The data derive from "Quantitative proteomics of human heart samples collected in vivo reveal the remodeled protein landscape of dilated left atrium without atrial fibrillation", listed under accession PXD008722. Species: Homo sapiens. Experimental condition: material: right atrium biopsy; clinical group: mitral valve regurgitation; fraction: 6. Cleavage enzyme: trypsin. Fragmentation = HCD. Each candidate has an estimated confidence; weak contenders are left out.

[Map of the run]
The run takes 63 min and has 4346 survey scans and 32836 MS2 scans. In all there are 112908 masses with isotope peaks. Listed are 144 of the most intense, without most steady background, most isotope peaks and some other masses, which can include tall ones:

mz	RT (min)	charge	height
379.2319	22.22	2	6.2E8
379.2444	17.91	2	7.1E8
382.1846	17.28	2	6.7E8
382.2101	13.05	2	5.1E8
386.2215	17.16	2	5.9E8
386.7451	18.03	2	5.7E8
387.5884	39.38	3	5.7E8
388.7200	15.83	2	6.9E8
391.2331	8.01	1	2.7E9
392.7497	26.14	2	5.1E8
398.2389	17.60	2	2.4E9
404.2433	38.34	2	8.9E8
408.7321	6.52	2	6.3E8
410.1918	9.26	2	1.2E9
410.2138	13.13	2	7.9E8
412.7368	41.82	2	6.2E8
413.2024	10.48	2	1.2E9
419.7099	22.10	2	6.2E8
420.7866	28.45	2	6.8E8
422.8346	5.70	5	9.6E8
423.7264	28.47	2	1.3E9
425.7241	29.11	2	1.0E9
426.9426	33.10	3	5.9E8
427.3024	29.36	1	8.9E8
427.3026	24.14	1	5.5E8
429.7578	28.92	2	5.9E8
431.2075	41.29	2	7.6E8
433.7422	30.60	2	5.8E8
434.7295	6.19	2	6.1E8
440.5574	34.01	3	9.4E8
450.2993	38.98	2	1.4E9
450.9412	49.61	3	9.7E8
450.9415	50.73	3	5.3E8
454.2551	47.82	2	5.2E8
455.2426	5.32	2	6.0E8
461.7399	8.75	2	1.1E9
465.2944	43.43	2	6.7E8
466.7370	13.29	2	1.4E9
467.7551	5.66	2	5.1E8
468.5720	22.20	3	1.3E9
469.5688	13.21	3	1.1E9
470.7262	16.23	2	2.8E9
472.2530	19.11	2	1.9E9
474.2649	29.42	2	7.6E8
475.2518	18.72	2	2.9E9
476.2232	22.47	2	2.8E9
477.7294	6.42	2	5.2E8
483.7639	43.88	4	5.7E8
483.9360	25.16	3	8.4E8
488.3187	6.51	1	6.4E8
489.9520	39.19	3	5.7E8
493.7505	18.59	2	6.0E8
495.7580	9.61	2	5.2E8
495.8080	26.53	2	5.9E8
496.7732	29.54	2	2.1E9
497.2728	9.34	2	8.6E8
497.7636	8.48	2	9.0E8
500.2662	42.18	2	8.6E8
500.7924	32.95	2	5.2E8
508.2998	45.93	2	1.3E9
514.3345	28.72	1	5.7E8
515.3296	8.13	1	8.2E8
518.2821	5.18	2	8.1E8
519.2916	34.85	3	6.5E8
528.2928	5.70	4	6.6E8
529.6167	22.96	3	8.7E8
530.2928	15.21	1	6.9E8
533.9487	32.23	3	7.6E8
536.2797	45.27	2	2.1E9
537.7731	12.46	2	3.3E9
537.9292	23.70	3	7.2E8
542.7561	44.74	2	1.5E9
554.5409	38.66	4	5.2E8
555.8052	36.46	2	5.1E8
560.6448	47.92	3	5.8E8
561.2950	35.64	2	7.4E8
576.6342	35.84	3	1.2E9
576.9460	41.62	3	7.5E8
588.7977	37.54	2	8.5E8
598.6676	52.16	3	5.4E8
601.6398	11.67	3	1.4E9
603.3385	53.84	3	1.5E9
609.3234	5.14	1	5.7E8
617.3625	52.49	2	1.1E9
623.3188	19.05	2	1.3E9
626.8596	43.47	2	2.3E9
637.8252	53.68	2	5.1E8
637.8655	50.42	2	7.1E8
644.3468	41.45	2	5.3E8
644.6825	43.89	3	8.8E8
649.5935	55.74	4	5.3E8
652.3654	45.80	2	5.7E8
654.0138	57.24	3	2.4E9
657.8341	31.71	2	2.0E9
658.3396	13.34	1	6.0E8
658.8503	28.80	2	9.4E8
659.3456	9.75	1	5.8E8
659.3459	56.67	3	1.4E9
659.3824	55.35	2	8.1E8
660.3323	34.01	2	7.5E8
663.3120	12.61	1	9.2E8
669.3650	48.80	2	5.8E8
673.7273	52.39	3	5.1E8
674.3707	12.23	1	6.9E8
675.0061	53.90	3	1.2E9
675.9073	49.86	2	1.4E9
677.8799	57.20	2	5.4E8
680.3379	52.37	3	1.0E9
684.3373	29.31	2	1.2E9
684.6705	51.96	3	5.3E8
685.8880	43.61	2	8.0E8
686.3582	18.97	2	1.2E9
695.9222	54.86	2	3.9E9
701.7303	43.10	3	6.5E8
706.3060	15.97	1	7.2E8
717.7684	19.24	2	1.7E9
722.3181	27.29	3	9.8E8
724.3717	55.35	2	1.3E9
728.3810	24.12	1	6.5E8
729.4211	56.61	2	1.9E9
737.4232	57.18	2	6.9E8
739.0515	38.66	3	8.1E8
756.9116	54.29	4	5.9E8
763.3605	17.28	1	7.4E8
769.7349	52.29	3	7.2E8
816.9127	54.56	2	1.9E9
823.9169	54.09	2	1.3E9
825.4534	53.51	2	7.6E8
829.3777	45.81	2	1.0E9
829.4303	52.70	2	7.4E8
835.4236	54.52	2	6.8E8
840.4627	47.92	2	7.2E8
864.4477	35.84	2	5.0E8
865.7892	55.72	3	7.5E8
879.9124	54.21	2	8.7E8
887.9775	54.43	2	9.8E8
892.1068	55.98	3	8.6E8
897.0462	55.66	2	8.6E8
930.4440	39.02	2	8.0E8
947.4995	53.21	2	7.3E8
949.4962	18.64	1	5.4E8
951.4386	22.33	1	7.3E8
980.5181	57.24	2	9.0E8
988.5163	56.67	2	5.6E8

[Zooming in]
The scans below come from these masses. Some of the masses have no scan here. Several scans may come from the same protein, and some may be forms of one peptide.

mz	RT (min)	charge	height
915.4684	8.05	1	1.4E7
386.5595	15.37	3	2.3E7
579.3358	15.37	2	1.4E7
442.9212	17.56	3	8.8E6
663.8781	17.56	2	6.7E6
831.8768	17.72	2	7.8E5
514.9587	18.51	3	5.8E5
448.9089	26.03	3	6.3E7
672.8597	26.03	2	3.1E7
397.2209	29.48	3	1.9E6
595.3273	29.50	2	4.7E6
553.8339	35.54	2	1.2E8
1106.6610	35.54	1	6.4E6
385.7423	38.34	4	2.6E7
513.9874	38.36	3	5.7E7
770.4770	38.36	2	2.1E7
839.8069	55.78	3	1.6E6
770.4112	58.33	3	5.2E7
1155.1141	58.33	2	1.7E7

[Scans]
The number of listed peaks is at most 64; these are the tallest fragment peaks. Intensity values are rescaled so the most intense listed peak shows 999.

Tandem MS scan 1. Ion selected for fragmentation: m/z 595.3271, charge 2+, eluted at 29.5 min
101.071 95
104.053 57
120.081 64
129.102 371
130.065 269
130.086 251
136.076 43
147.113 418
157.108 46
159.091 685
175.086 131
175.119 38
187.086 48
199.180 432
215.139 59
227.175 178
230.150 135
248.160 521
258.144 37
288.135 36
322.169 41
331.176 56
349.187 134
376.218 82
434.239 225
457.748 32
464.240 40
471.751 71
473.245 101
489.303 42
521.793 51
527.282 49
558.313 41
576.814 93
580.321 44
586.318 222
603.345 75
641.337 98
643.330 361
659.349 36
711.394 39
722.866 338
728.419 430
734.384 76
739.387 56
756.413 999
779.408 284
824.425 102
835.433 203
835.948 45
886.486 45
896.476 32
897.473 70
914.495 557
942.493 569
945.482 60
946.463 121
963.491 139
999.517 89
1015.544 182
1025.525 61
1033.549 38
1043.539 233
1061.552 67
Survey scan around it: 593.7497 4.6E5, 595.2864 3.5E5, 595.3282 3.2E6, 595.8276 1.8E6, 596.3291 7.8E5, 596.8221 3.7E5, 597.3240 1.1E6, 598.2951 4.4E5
Top hit: RFGGPAGLWTK (very strong)
Protein: Olfactomedin-like protein 3 (OLFML3, Q9NRN5)
Assignments: 120.08 imm F | 129.10 y1-H2O | 130.09 y1-NH3 | 147.11 y1 | 159.09 imm W | 230.15 y2-H2O | 248.16 y2 | 288.14 internal WT | 322.17 b7^2+ | 434.24 y3 | 471.75 b9^2+ | 643.33 b7 | 728.42 a8 | 739.39 b8-NH3 | 756.41 b8 | 914.50 a9 | 942.49 b9 | 1015.54 a10 | 1025.53 b10-H2O | 1033.55 y10 | 1043.54 b10

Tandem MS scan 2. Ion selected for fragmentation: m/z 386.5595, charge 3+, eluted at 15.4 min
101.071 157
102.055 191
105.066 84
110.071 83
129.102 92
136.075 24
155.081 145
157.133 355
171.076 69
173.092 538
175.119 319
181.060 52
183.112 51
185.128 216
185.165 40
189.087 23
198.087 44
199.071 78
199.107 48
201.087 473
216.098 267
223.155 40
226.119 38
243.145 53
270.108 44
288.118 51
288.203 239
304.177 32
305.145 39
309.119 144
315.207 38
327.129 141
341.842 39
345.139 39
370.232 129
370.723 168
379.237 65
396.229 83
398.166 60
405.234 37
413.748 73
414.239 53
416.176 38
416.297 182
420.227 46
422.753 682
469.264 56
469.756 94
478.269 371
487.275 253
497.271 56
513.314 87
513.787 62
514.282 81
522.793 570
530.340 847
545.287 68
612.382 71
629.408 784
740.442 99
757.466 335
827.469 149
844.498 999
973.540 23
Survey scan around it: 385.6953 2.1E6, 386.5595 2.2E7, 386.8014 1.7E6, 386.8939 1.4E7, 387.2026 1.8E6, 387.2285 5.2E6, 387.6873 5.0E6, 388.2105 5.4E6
Top hit: IAESQVNKLR (very strong)
Protein: Myosin-6 (MYH6, P13533) (or a close relative)
Assignments: 101.07 imm Q | 102.06 imm E | 157.13 a2 | 173.09 internal AE-CO | 175.12 y1 | 185.13 b2 | 198.09 internal SQ-H2O | 201.09 internal AE | 216.10 internal SQ | 243.15 internal NK | 270.11 internal AES-H2O | 288.12 internal AES | 288.20 y2 | 315.21 y5^2+ | 327.13 internal ESQ-H2O | 345.14 internal ESQ | 370.72 y6-NH3^2+ | 379.24 y6^2+ | 413.75 y7-H2O^2+ | 414.24 y7-NH3^2+ | 416.18 internal AESQ | 416.30 y3 | 422.75 y7^2+ | 478.27 y8-H2O^2+ | 487.28 y8^2+ | 513.31 y4-NH3 | 513.79 y9-H2O^2+ | 514.28 y9-NH3^2+ | 522.79 y9^2+ | 530.34 y4 | 612.38 y5-NH3 | 629.41 y5 | 740.44 y6-NH3 | 757.47 y6 | 827.47 y7-NH3 | 844.50 y7 | 973.54 y8

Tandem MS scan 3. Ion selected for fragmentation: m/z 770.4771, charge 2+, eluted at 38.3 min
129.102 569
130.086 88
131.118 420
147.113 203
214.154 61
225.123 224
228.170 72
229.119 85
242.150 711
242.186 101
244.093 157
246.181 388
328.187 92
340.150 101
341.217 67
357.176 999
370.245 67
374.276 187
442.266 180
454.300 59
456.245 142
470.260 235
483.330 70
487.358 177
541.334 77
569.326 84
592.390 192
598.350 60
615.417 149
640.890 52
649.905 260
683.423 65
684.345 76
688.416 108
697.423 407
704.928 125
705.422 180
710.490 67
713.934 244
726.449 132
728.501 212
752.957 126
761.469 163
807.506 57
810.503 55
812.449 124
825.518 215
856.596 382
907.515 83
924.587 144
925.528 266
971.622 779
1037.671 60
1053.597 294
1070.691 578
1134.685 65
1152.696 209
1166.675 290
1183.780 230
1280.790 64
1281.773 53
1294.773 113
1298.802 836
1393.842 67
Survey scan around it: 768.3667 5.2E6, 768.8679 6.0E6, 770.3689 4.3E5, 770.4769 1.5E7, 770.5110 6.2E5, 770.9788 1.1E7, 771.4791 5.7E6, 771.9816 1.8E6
Top hit: LQDLVDKLQLKVK (very strong)
Protein: Myosin-6 (MYH6, P13533) (or a close relative)
Assignments: 129.10 y1-H2O | 130.09 y1-NH3 | 147.11 y1 | 214.15 a2 | 225.12 b2-NH3 | 228.17 y2-H2O | 229.12 internal DL | 242.15 b2 | 242.19 internal KL | 244.09 internal QD | 246.18 y2 | 328.19 internal DLV | 340.15 b3-NH3 | 357.18 b3 | 370.25 internal KLQ | 374.28 y3 | 442.27 a4 | 456.25 internal QDLV | 470.26 b4 | 483.33 internal KLQL | 487.36 y4 | 541.33 a5 | 569.33 b5 | 592.39 y10^2+ | 615.42 y5 | 649.91 y11^2+ | 688.42 b12-H2O^2+ | 697.42 b12^2+ | 704.93 y12-H2O^2+ | 705.42 y12-NH3^2+ | 713.93 y12^2+ | 728.50 y6 | 761.47 prec-H2O^2+ | 812.45 b7 | 856.60 y7 | 907.52 b8-H2O | 925.53 b8 | 971.62 y8 | 1053.60 b9 | 1070.69 y9 | 1166.68 b10 | 1183.78 y10 | 1280.79 y11-H2O | 1281.77 y11-NH3 | 1294.77 b11 | 1298.80 y11 | 1393.84 b12

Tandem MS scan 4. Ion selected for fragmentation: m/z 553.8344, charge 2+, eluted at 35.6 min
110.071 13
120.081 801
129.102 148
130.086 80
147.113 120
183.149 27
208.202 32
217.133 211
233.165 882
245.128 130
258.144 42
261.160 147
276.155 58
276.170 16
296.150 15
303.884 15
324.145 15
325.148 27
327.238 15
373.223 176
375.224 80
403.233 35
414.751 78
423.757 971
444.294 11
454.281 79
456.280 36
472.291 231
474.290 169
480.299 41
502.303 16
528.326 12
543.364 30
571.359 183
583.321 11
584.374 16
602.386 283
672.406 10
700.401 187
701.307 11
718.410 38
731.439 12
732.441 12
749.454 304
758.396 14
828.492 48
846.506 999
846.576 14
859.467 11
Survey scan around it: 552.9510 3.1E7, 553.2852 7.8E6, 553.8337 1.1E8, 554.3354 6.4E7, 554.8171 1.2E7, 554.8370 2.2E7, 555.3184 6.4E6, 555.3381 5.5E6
Top hit: FLPFKVVEK (very strong)
Protein: Endoplasmic reticulum chaperone BiP (HSPA5, P11021)
Assignments: 120.08 imm F | 129.10 y1-H2O | 130.09 y1-NH3 | 147.11 y1 | 217.13 internal PF-CO | 233.17 a2 | 245.13 internal PF | 258.14 y2-H2O | 261.16 b2 | 276.16 y2 | 276.17 internal FK | 327.24 internal KVV | 373.22 internal PFK | 375.22 y3 | 414.75 y7-H2O^2+ | 423.76 y7^2+ | 456.28 y4-H2O | 472.29 internal PFKV | 474.29 y4 | 480.30 y8^2+ | 571.36 internal PFKVV | 584.37 y5-H2O | 602.39 y5 | 700.40 internal PFKVVE | 731.44 y6-H2O | 732.44 b6 | 749.45 y6 | 828.49 y7-H2O | 846.51 y7

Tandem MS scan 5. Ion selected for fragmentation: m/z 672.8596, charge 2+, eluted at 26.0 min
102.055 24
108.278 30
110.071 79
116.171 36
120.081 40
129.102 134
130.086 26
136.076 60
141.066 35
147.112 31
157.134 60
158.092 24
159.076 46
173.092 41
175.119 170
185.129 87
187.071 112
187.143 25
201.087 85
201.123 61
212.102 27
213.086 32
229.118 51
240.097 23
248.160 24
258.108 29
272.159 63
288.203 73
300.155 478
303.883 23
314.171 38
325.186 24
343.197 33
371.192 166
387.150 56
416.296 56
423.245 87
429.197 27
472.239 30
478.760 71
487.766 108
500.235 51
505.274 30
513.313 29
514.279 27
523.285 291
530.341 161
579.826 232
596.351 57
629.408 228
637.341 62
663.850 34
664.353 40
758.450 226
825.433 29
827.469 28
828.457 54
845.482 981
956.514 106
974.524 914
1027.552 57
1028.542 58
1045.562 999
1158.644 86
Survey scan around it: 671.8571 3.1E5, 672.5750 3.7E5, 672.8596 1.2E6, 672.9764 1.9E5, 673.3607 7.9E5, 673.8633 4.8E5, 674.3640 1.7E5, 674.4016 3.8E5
Compared with scan 2, this peptide measures about 187.05 Da heavier. Shared peaks include that scan's y1, y2, y3, y4 and y5.
Top hit: ADIAESQ(deam)VNKLR (very strong)
Protein: Myosin-6 (MYH6, P13533) (or a close relative)
Assignments: 102.06 imm E | 157.13 internal IA-CO | 158.09 y1-NH3 | 159.08 a2 | 173.09 internal AE-CO | 175.12 y1 | 185.13 internal IA | 187.07 b2 | 201.09 internal AE | 201.12 internal DI-CO | 229.12 internal DI | 272.16 a3 | 288.20 y2 | 300.16 b3 | 314.17 internal IAE | 343.20 a4 | 371.19 b4 | 416.30 y3 | 423.25 y7^2+ | 429.20 internal DIAE | 472.24 a5 | 478.76 y8-H2O^2+ | 487.77 y8^2+ | 500.24 b5 | 513.31 y4-NH3 | 514.28 y9-H2O^2+ | 523.29 y9^2+ | 530.34 y4 | 579.83 y10^2+ | 629.41 y5 | 637.34 y11^2+ | 663.85 prec-H2O^2+ | 664.35 prec-H2O^2+ isotope | 758.45 y6 | 827.47 y7-H2O | 828.46 y7-NH3 | 845.48 y7 | 956.51 y8-H2O | 974.52 y8 | 1027.55 y9-H2O | 1028.54 y9-NH3 | 1045.56 y9 | 1158.64 y10

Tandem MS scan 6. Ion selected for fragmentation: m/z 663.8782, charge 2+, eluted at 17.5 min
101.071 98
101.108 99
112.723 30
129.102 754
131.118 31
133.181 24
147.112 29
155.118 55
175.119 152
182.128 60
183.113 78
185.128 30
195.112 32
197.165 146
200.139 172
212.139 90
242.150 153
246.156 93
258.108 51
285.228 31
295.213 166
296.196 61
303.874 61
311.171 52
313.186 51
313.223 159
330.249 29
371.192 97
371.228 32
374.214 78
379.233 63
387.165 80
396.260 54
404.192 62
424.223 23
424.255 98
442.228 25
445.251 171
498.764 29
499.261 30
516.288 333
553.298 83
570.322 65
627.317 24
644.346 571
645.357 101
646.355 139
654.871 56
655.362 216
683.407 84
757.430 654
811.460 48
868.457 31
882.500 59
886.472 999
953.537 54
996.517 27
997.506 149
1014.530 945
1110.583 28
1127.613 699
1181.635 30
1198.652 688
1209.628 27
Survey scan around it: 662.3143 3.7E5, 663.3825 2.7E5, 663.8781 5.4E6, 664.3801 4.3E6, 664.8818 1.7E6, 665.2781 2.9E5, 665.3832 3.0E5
Top hit: KALQELQAAQAR (very strong)
Protein: KN motif and ankyrin repeat domain-containing protein 2 (KANK2, Q63ZY3)
Assignments: 101.07 imm Q | 101.11 a1 | 175.12 y1 | 182.13 b2-H2O | 183.11 b2-NH3 | 185.13 internal AL | 200.14 b2 | 242.15 internal LQ | 246.16 y2 | 258.11 internal QE | 285.23 a3 | 295.21 b3-H2O | 296.20 b3-NH3 | 313.19 internal ALQ | 313.22 b3 | 371.19 internal LQE | 374.21 y3 | 424.26 b4-NH3 | 442.23 internal ALQE | 445.25 y4 | 498.76 y9-H2O^2+ | 499.26 y5-NH3 | 516.29 y5 | 553.30 b5-NH3 | 570.32 b5 | 627.32 y6-NH3 | 644.35 y6 | 654.87 prec-H2O^2+ | 655.36 prec-NH3^2+ | 683.41 b6 | 757.43 y7 | 811.46 b7 | 868.46 y8-H2O | 882.50 b8 | 886.47 y8 | 953.54 b9 | 996.52 y9-H2O | 997.51 y9-NH3 | 1014.53 y9 | 1110.58 y10-NH3 | 1127.61 y10 | 1181.64 y11-NH3 | 1198.65 y11

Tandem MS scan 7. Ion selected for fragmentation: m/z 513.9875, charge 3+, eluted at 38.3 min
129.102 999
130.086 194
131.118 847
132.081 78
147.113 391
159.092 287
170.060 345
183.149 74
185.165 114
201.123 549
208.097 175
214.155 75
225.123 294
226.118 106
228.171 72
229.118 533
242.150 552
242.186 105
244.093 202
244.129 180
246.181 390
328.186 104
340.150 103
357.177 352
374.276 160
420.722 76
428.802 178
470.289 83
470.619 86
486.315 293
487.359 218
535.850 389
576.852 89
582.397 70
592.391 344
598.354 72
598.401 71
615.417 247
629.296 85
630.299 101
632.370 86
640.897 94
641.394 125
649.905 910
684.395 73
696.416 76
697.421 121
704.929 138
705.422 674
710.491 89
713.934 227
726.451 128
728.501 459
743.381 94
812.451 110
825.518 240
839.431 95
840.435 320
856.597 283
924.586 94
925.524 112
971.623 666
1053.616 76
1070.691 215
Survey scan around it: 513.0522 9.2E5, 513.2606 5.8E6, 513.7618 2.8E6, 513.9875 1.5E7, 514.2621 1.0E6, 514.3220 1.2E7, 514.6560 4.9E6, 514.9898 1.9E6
Same neutral mass as scan 3, in a different charge state and at about the same time. Shared peaks include scan 3's y5, y6, y7, y8, y9, y10^2+, y11^2+ and y12^2+.
Top hit: LQDLVDKLQLKVK (very strong)
Protein: Myosin-6 (MYH6, P13533) (or a close relative)
Assignments: 129.10 y1-H2O | 130.09 y1-NH3 | 147.11 y1 | 201.12 internal DL-CO | 214.16 a2 | 225.12 b2-NH3 | 228.17 y2-H2O | 229.12 internal DL | 242.15 b2 | 242.19 internal KL | 244.09 internal QD | 244.13 internal DK | 246.18 y2 | 328.19 internal DLV | 340.15 b3-NH3 | 357.18 b3 | 374.28 y3 | 428.80 y7^2+ | 486.32 y8^2+ | 487.36 y4 | 535.85 y9^2+ | 592.39 y10^2+ | 615.42 y5 | 640.90 y11-H2O^2+ | 641.39 y11-NH3^2+ | 649.91 y11^2+ | 697.42 b12^2+ | 704.93 y12-H2O^2+ | 705.42 y12-NH3^2+ | 713.93 y12^2+ | 728.50 y6 | 812.45 b7 | 856.60 y7 | 971.62 y8 | 1070.69 y9

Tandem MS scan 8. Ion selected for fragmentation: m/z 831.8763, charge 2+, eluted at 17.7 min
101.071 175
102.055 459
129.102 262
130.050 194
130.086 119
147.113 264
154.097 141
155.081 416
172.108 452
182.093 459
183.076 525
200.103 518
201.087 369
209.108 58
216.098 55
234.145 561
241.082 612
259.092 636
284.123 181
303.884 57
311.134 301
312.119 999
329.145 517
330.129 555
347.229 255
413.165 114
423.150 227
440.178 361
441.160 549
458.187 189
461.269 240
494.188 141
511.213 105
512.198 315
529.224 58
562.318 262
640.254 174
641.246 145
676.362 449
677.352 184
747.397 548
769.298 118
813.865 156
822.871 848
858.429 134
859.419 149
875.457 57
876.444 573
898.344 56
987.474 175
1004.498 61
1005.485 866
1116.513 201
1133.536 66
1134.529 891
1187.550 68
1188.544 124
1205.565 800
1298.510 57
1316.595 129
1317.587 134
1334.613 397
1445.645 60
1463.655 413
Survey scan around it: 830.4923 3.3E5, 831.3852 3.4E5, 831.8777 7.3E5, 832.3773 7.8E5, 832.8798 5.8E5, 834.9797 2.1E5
Top hit: QAEEAEEQ(deam)ANTNLSK (strong)
Protein: Myosin-6 (MYH6, P13533) (or a close relative)
Assignments: 101.07 a1 | 102.06 imm E | 129.10 y1-H2O | 130.09 y1-NH3 | 147.11 y1 | 172.11 a2 | 182.09 b2-H2O | 183.08 b2-NH3 | 200.10 b2 | 201.09 internal AE | 216.10 internal NT | 234.15 y2 | 241.08 internal EE-H2O | 259.09 internal EE | 311.13 b3-H2O | 312.12 b3-NH3 | 329.15 b3 | 330.13 internal AEE | 347.23 y3 | 440.18 b4-H2O | 441.16 b4-NH3 | 458.19 b4 | 461.27 y4 | 511.21 b5-H2O | 512.20 b5-NH3 | 529.22 b5 | 562.32 y5 | 640.25 b6-H2O | 641.25 b6-NH3 | 676.36 y6 | 747.40 y7 | 769.30 b7-H2O | 822.87 prec-H2O^2+ | 858.43 y8-H2O | 859.42 y8-NH3 | 876.44 y8 | 898.34 b8-H2O | 987.47 y9-H2O | 1005.49 y9 | 1116.51 y10-H2O | 1134.53 y10 | 1187.55 y11-H2O | 1188.54 y11-NH3 | 1205.57 y11 | 1298.51 b12-H2O | 1316.60 y12-H2O | 1317.59 y12-NH3 | 1334.61 y12 | 1445.65 y13-H2O | 1463.66 y13

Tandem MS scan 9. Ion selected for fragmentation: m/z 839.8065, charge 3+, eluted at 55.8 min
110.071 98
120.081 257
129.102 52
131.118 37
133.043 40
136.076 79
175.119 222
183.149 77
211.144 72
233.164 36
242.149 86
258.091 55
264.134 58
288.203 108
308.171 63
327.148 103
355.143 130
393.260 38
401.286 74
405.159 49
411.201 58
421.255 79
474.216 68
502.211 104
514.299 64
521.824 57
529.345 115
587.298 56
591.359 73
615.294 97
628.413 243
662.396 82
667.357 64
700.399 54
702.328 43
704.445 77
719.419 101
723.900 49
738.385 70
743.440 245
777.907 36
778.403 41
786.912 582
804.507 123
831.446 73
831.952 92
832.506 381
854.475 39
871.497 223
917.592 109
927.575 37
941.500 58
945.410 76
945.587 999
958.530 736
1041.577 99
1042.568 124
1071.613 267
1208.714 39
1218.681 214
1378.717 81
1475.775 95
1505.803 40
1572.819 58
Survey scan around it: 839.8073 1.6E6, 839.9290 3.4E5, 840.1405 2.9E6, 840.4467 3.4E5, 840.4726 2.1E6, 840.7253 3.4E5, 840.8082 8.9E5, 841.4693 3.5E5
Top hit: LQLGIHGLIPPC(cam)FLSQDVQLLR (very strong)
Protein: NADP-dependent malic enzyme, mitochondrial (ME3, Q16798)
Assignments: 110.07 imm H | 120.08 imm F | 133.04 imm C(cam) | 175.12 y1 | 183.15 internal IP-CO | 211.14 internal IP | 242.15 b2 | 258.09 internal PC(cam) | 288.20 y2 | 308.17 internal GIH | 355.14 internal PPC(cam) | 401.29 y3 | 405.16 internal PC(cam)F | 421.26 internal LGIH | 502.21 internal PPC(cam)F | 521.82 b10^2+ | 529.35 y4 | 615.29 internal PPC(cam)FL | 628.41 y5 | 662.40 b6 | 702.33 internal PPC(cam)FLS | 719.42 b7 | 723.90 b13^2+ | 738.39 y12^2+ | 743.44 y6 | 777.91 y13-H2O^2+ | 778.40 y13-NH3^2+ | 786.91 y13^2+ | 804.51 a8 | 832.51 b8 | 854.48 y7-NH3 | 871.50 y7 | 917.59 a9 | 927.58 b9-H2O | 941.50 y8-NH3 | 945.59 b9 | 958.53 y8 | 1071.61 y9 | 1218.68 y10 | 1378.72 y11 | 1475.78 y12 | 1572.82 y13

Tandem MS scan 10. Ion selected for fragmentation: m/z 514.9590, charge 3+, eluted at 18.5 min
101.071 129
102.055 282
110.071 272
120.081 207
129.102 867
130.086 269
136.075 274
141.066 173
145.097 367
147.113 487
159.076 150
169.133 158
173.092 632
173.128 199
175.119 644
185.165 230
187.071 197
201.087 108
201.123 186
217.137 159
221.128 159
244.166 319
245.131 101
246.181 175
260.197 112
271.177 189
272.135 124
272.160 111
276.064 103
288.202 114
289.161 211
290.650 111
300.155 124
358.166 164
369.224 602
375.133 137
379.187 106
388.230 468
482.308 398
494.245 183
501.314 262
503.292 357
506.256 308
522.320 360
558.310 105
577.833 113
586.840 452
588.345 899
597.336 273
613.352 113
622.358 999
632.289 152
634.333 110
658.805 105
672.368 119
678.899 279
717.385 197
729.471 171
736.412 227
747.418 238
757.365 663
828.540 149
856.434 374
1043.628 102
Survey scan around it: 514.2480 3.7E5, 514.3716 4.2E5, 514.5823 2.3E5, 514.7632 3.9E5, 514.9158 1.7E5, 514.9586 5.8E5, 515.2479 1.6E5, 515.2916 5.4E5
Against scan 5, this peptide measures about 198.15 Da heavier. Shared peaks include that scan's b2 and b3. Moved by the same mass, divided by the ion's charge: that scan's y7 to 1043.63 (y9 here), y7^2+ to 522.32 (y9^2+ here), y8^2+ to 586.84 (y10^2+ here), y9^2+ to 622.36 (y11^2+ here), y10^2+ to 678.90 (y12^2+ here).
Top hit: ADIAESQVNKLRAK (very strong)
Protein: Myosin-6 (MYH6, P13533) (or a close relative)
Assignments: 101.07 imm Q | 102.06 imm E | 129.10 y1-H2O | 130.09 y1-NH3 | 147.11 y1 | 159.08 a2 | 187.07 b2 | 201.12 y2-NH3 | 272.16 a3 | 300.16 b3 | 522.32 y9^2+ | 577.83 y10-H2O^2+ | 586.84 y10^2+ | 613.35 y11-H2O^2+ | 622.36 y11^2+ | 678.90 y12^2+ | 729.47 y6 | 736.41 y13^2+ | 828.54 y7 | 1043.63 y9
Likely interfering peptide: TAVC(cam)DIPPR, 2+, precursor 514.76. Ions: 173.09 b2 | 175.12 y1 | 369.22 y3 | 482.31 y4 | 597.34 y5 | 757.37 y6 | 856.43 y7

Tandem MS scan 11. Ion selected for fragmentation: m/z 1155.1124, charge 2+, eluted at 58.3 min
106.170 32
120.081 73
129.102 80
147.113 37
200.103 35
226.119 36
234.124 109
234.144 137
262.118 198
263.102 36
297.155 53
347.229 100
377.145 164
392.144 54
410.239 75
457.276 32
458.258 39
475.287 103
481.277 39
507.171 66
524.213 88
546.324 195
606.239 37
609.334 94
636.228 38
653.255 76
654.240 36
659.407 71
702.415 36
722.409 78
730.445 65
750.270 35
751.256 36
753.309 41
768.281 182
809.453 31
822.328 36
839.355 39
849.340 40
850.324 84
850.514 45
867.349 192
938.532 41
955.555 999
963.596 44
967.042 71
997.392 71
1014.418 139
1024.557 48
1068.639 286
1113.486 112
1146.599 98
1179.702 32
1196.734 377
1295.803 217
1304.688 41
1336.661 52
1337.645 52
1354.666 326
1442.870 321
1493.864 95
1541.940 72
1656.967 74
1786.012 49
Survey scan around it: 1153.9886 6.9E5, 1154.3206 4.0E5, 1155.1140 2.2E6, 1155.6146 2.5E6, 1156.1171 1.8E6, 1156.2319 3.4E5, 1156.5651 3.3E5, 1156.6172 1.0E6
Top hit: NFDFEDVFVKIPQAIAQLSK (very strong)
Protein: NADH dehydrogenase [ubiquinone] 1 alpha subcomplex subunit 9, mitochondrial (NDUFA9, Q16795)
Assignments: 120.08 imm F | 129.10 y1-H2O | 147.11 y1 | 200.10 internal QA | 226.12 internal PQ | 234.12 a2 | 234.14 y2 | 262.12 b2 | 263.10 internal FD | 297.16 internal PQA | 347.23 y3 | 377.15 b3 | 392.14 internal DFE | 410.24 internal IPQA | 457.28 y4-H2O | 458.26 y4-NH3 | 475.29 y4 | 481.28 internal PQAIA | 507.17 internal DFED | 524.21 b4 | 546.32 y5 | 609.33 internal PQAIAQ | 636.23 b5-NH3 | 653.26 b5 | 659.41 y6 | 730.45 y7 | 750.27 b6-H2O | 751.26 b6-NH3 | 768.28 b6 | 839.36 a7 | 849.34 b7-H2O | 850.32 b7-NH3 | 867.35 b7 | 938.53 y9-NH3 | 955.56 y9 | 967.04 y17^2+ | 997.39 b8-NH3 | 1014.42 b8 | 1024.56 y18^2+ | 1068.64 y10 | 1113.49 b9 | 1146.60 prec-NH3^2+ | 1179.70 y11-NH3 | 1196.73 y11 | 1295.80 y12 | 1336.66 b11-H2O | 1337.65 b11-NH3 | 1354.67 b11 | 1442.87 y13 | 1541.94 y14 | 1656.97 y15 | 1786.01 y16

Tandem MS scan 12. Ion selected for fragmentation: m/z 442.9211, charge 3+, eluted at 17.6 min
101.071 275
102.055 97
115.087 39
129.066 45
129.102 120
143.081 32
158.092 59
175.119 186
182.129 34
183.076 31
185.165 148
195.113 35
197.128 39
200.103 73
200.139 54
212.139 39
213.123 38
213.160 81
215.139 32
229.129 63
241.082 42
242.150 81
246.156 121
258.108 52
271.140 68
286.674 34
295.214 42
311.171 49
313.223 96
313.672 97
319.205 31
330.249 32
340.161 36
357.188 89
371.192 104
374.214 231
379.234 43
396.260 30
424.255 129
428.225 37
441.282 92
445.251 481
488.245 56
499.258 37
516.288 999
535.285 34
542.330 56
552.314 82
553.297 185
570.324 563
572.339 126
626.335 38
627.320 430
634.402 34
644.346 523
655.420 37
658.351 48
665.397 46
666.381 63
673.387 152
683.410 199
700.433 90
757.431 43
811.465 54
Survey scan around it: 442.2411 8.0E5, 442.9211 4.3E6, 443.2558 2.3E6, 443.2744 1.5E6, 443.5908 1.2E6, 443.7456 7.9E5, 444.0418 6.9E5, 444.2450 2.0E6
The same neutral mass as scan 6, in a different charge state and at about the same time. Recurring here: scan 6's b7, y1, y2, y3, y4, y5, y6 and y7.
Top hit: KALQELQAAQAR (very strong)
Protein: KN motif and ankyrin repeat domain-containing protein 2 (KANK2, Q63ZY3)
Assignments: 101.07 imm Q | 102.06 imm E | 115.09 internal AA-CO | 143.08 internal AA | 158.09 y1-NH3 | 175.12 y1 | 182.13 b2-H2O | 200.10 internal QA | 200.14 b2 | 212.14 b4-H2O^2+ | 229.13 y2-NH3 | 242.15 internal LQ | 246.16 y2 | 258.11 internal QE | 271.14 internal QAA | 295.21 b3-H2O | 313.22 b3 | 357.19 y3-NH3 | 371.19 internal LQE | 374.21 y3 | 424.26 b4-NH3 | 428.23 y4-NH3 | 441.28 b4 | 445.25 y4 | 499.26 y5-NH3 | 516.29 y5 | 542.33 a5 | 552.31 b5-H2O | 553.30 b5-NH3 | 570.32 b5 | 627.32 y6-NH3 | 644.35 y6 | 665.40 b6-H2O | 666.38 b6-NH3 | 683.41 b6 | 757.43 y7 | 811.47 b7

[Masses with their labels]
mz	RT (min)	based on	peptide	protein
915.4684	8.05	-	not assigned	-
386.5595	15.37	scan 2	IAESQVNKLR	MYH6 (or a close relative)
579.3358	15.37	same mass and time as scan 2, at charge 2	IAESQVNKLR	MYH6 (or a close relative)
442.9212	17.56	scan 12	KALQELQAAQAR	KANK2
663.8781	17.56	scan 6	KALQELQAAQAR	KANK2
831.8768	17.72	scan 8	QAEEAEEQ(deam)ANTNLSK	MYH6 (or a close relative)
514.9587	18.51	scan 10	ADIAESQVNKLRAK	MYH6 (or a close relative)
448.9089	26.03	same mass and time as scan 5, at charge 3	ADIAESQ(deam)VNKLR	MYH6 (or a close relative)
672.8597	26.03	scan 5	ADIAESQ(deam)VNKLR	MYH6 (or a close relative)
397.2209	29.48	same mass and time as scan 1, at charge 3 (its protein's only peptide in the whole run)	RFGGPAGLWTK	OLFML3 (rests on one peptide)
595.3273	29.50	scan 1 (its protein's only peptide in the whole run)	RFGGPAGLWTK	OLFML3 (rests on one peptide)
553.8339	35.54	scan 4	FLPFKVVEK	HSPA5
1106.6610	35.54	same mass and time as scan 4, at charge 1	FLPFKVVEK	HSPA5
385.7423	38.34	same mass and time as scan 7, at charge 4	LQDLVDKLQLKVK	MYH6 (or a close relative)
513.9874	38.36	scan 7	LQDLVDKLQLKVK	MYH6 (or a close relative)
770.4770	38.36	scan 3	LQDLVDKLQLKVK	MYH6 (or a close relative)
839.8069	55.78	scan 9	LQLGIHGLIPPC(cam)FLSQDVQLLR	ME3
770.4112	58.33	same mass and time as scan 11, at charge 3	NFDFEDVFVKIPQAIAQLSK	NDUFA9
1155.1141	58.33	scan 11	NFDFEDVFVKIPQAIAQLSK	NDUFA9

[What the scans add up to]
- Scans 2, 3, 5, 7, 8 and 10: 5 peptides of Myosin-6 (MYH6, P13533). These scans cover residues 1866-1878, 1883-1897 and 1912-1925 of its 1939 residues. Each could also come from a close relative.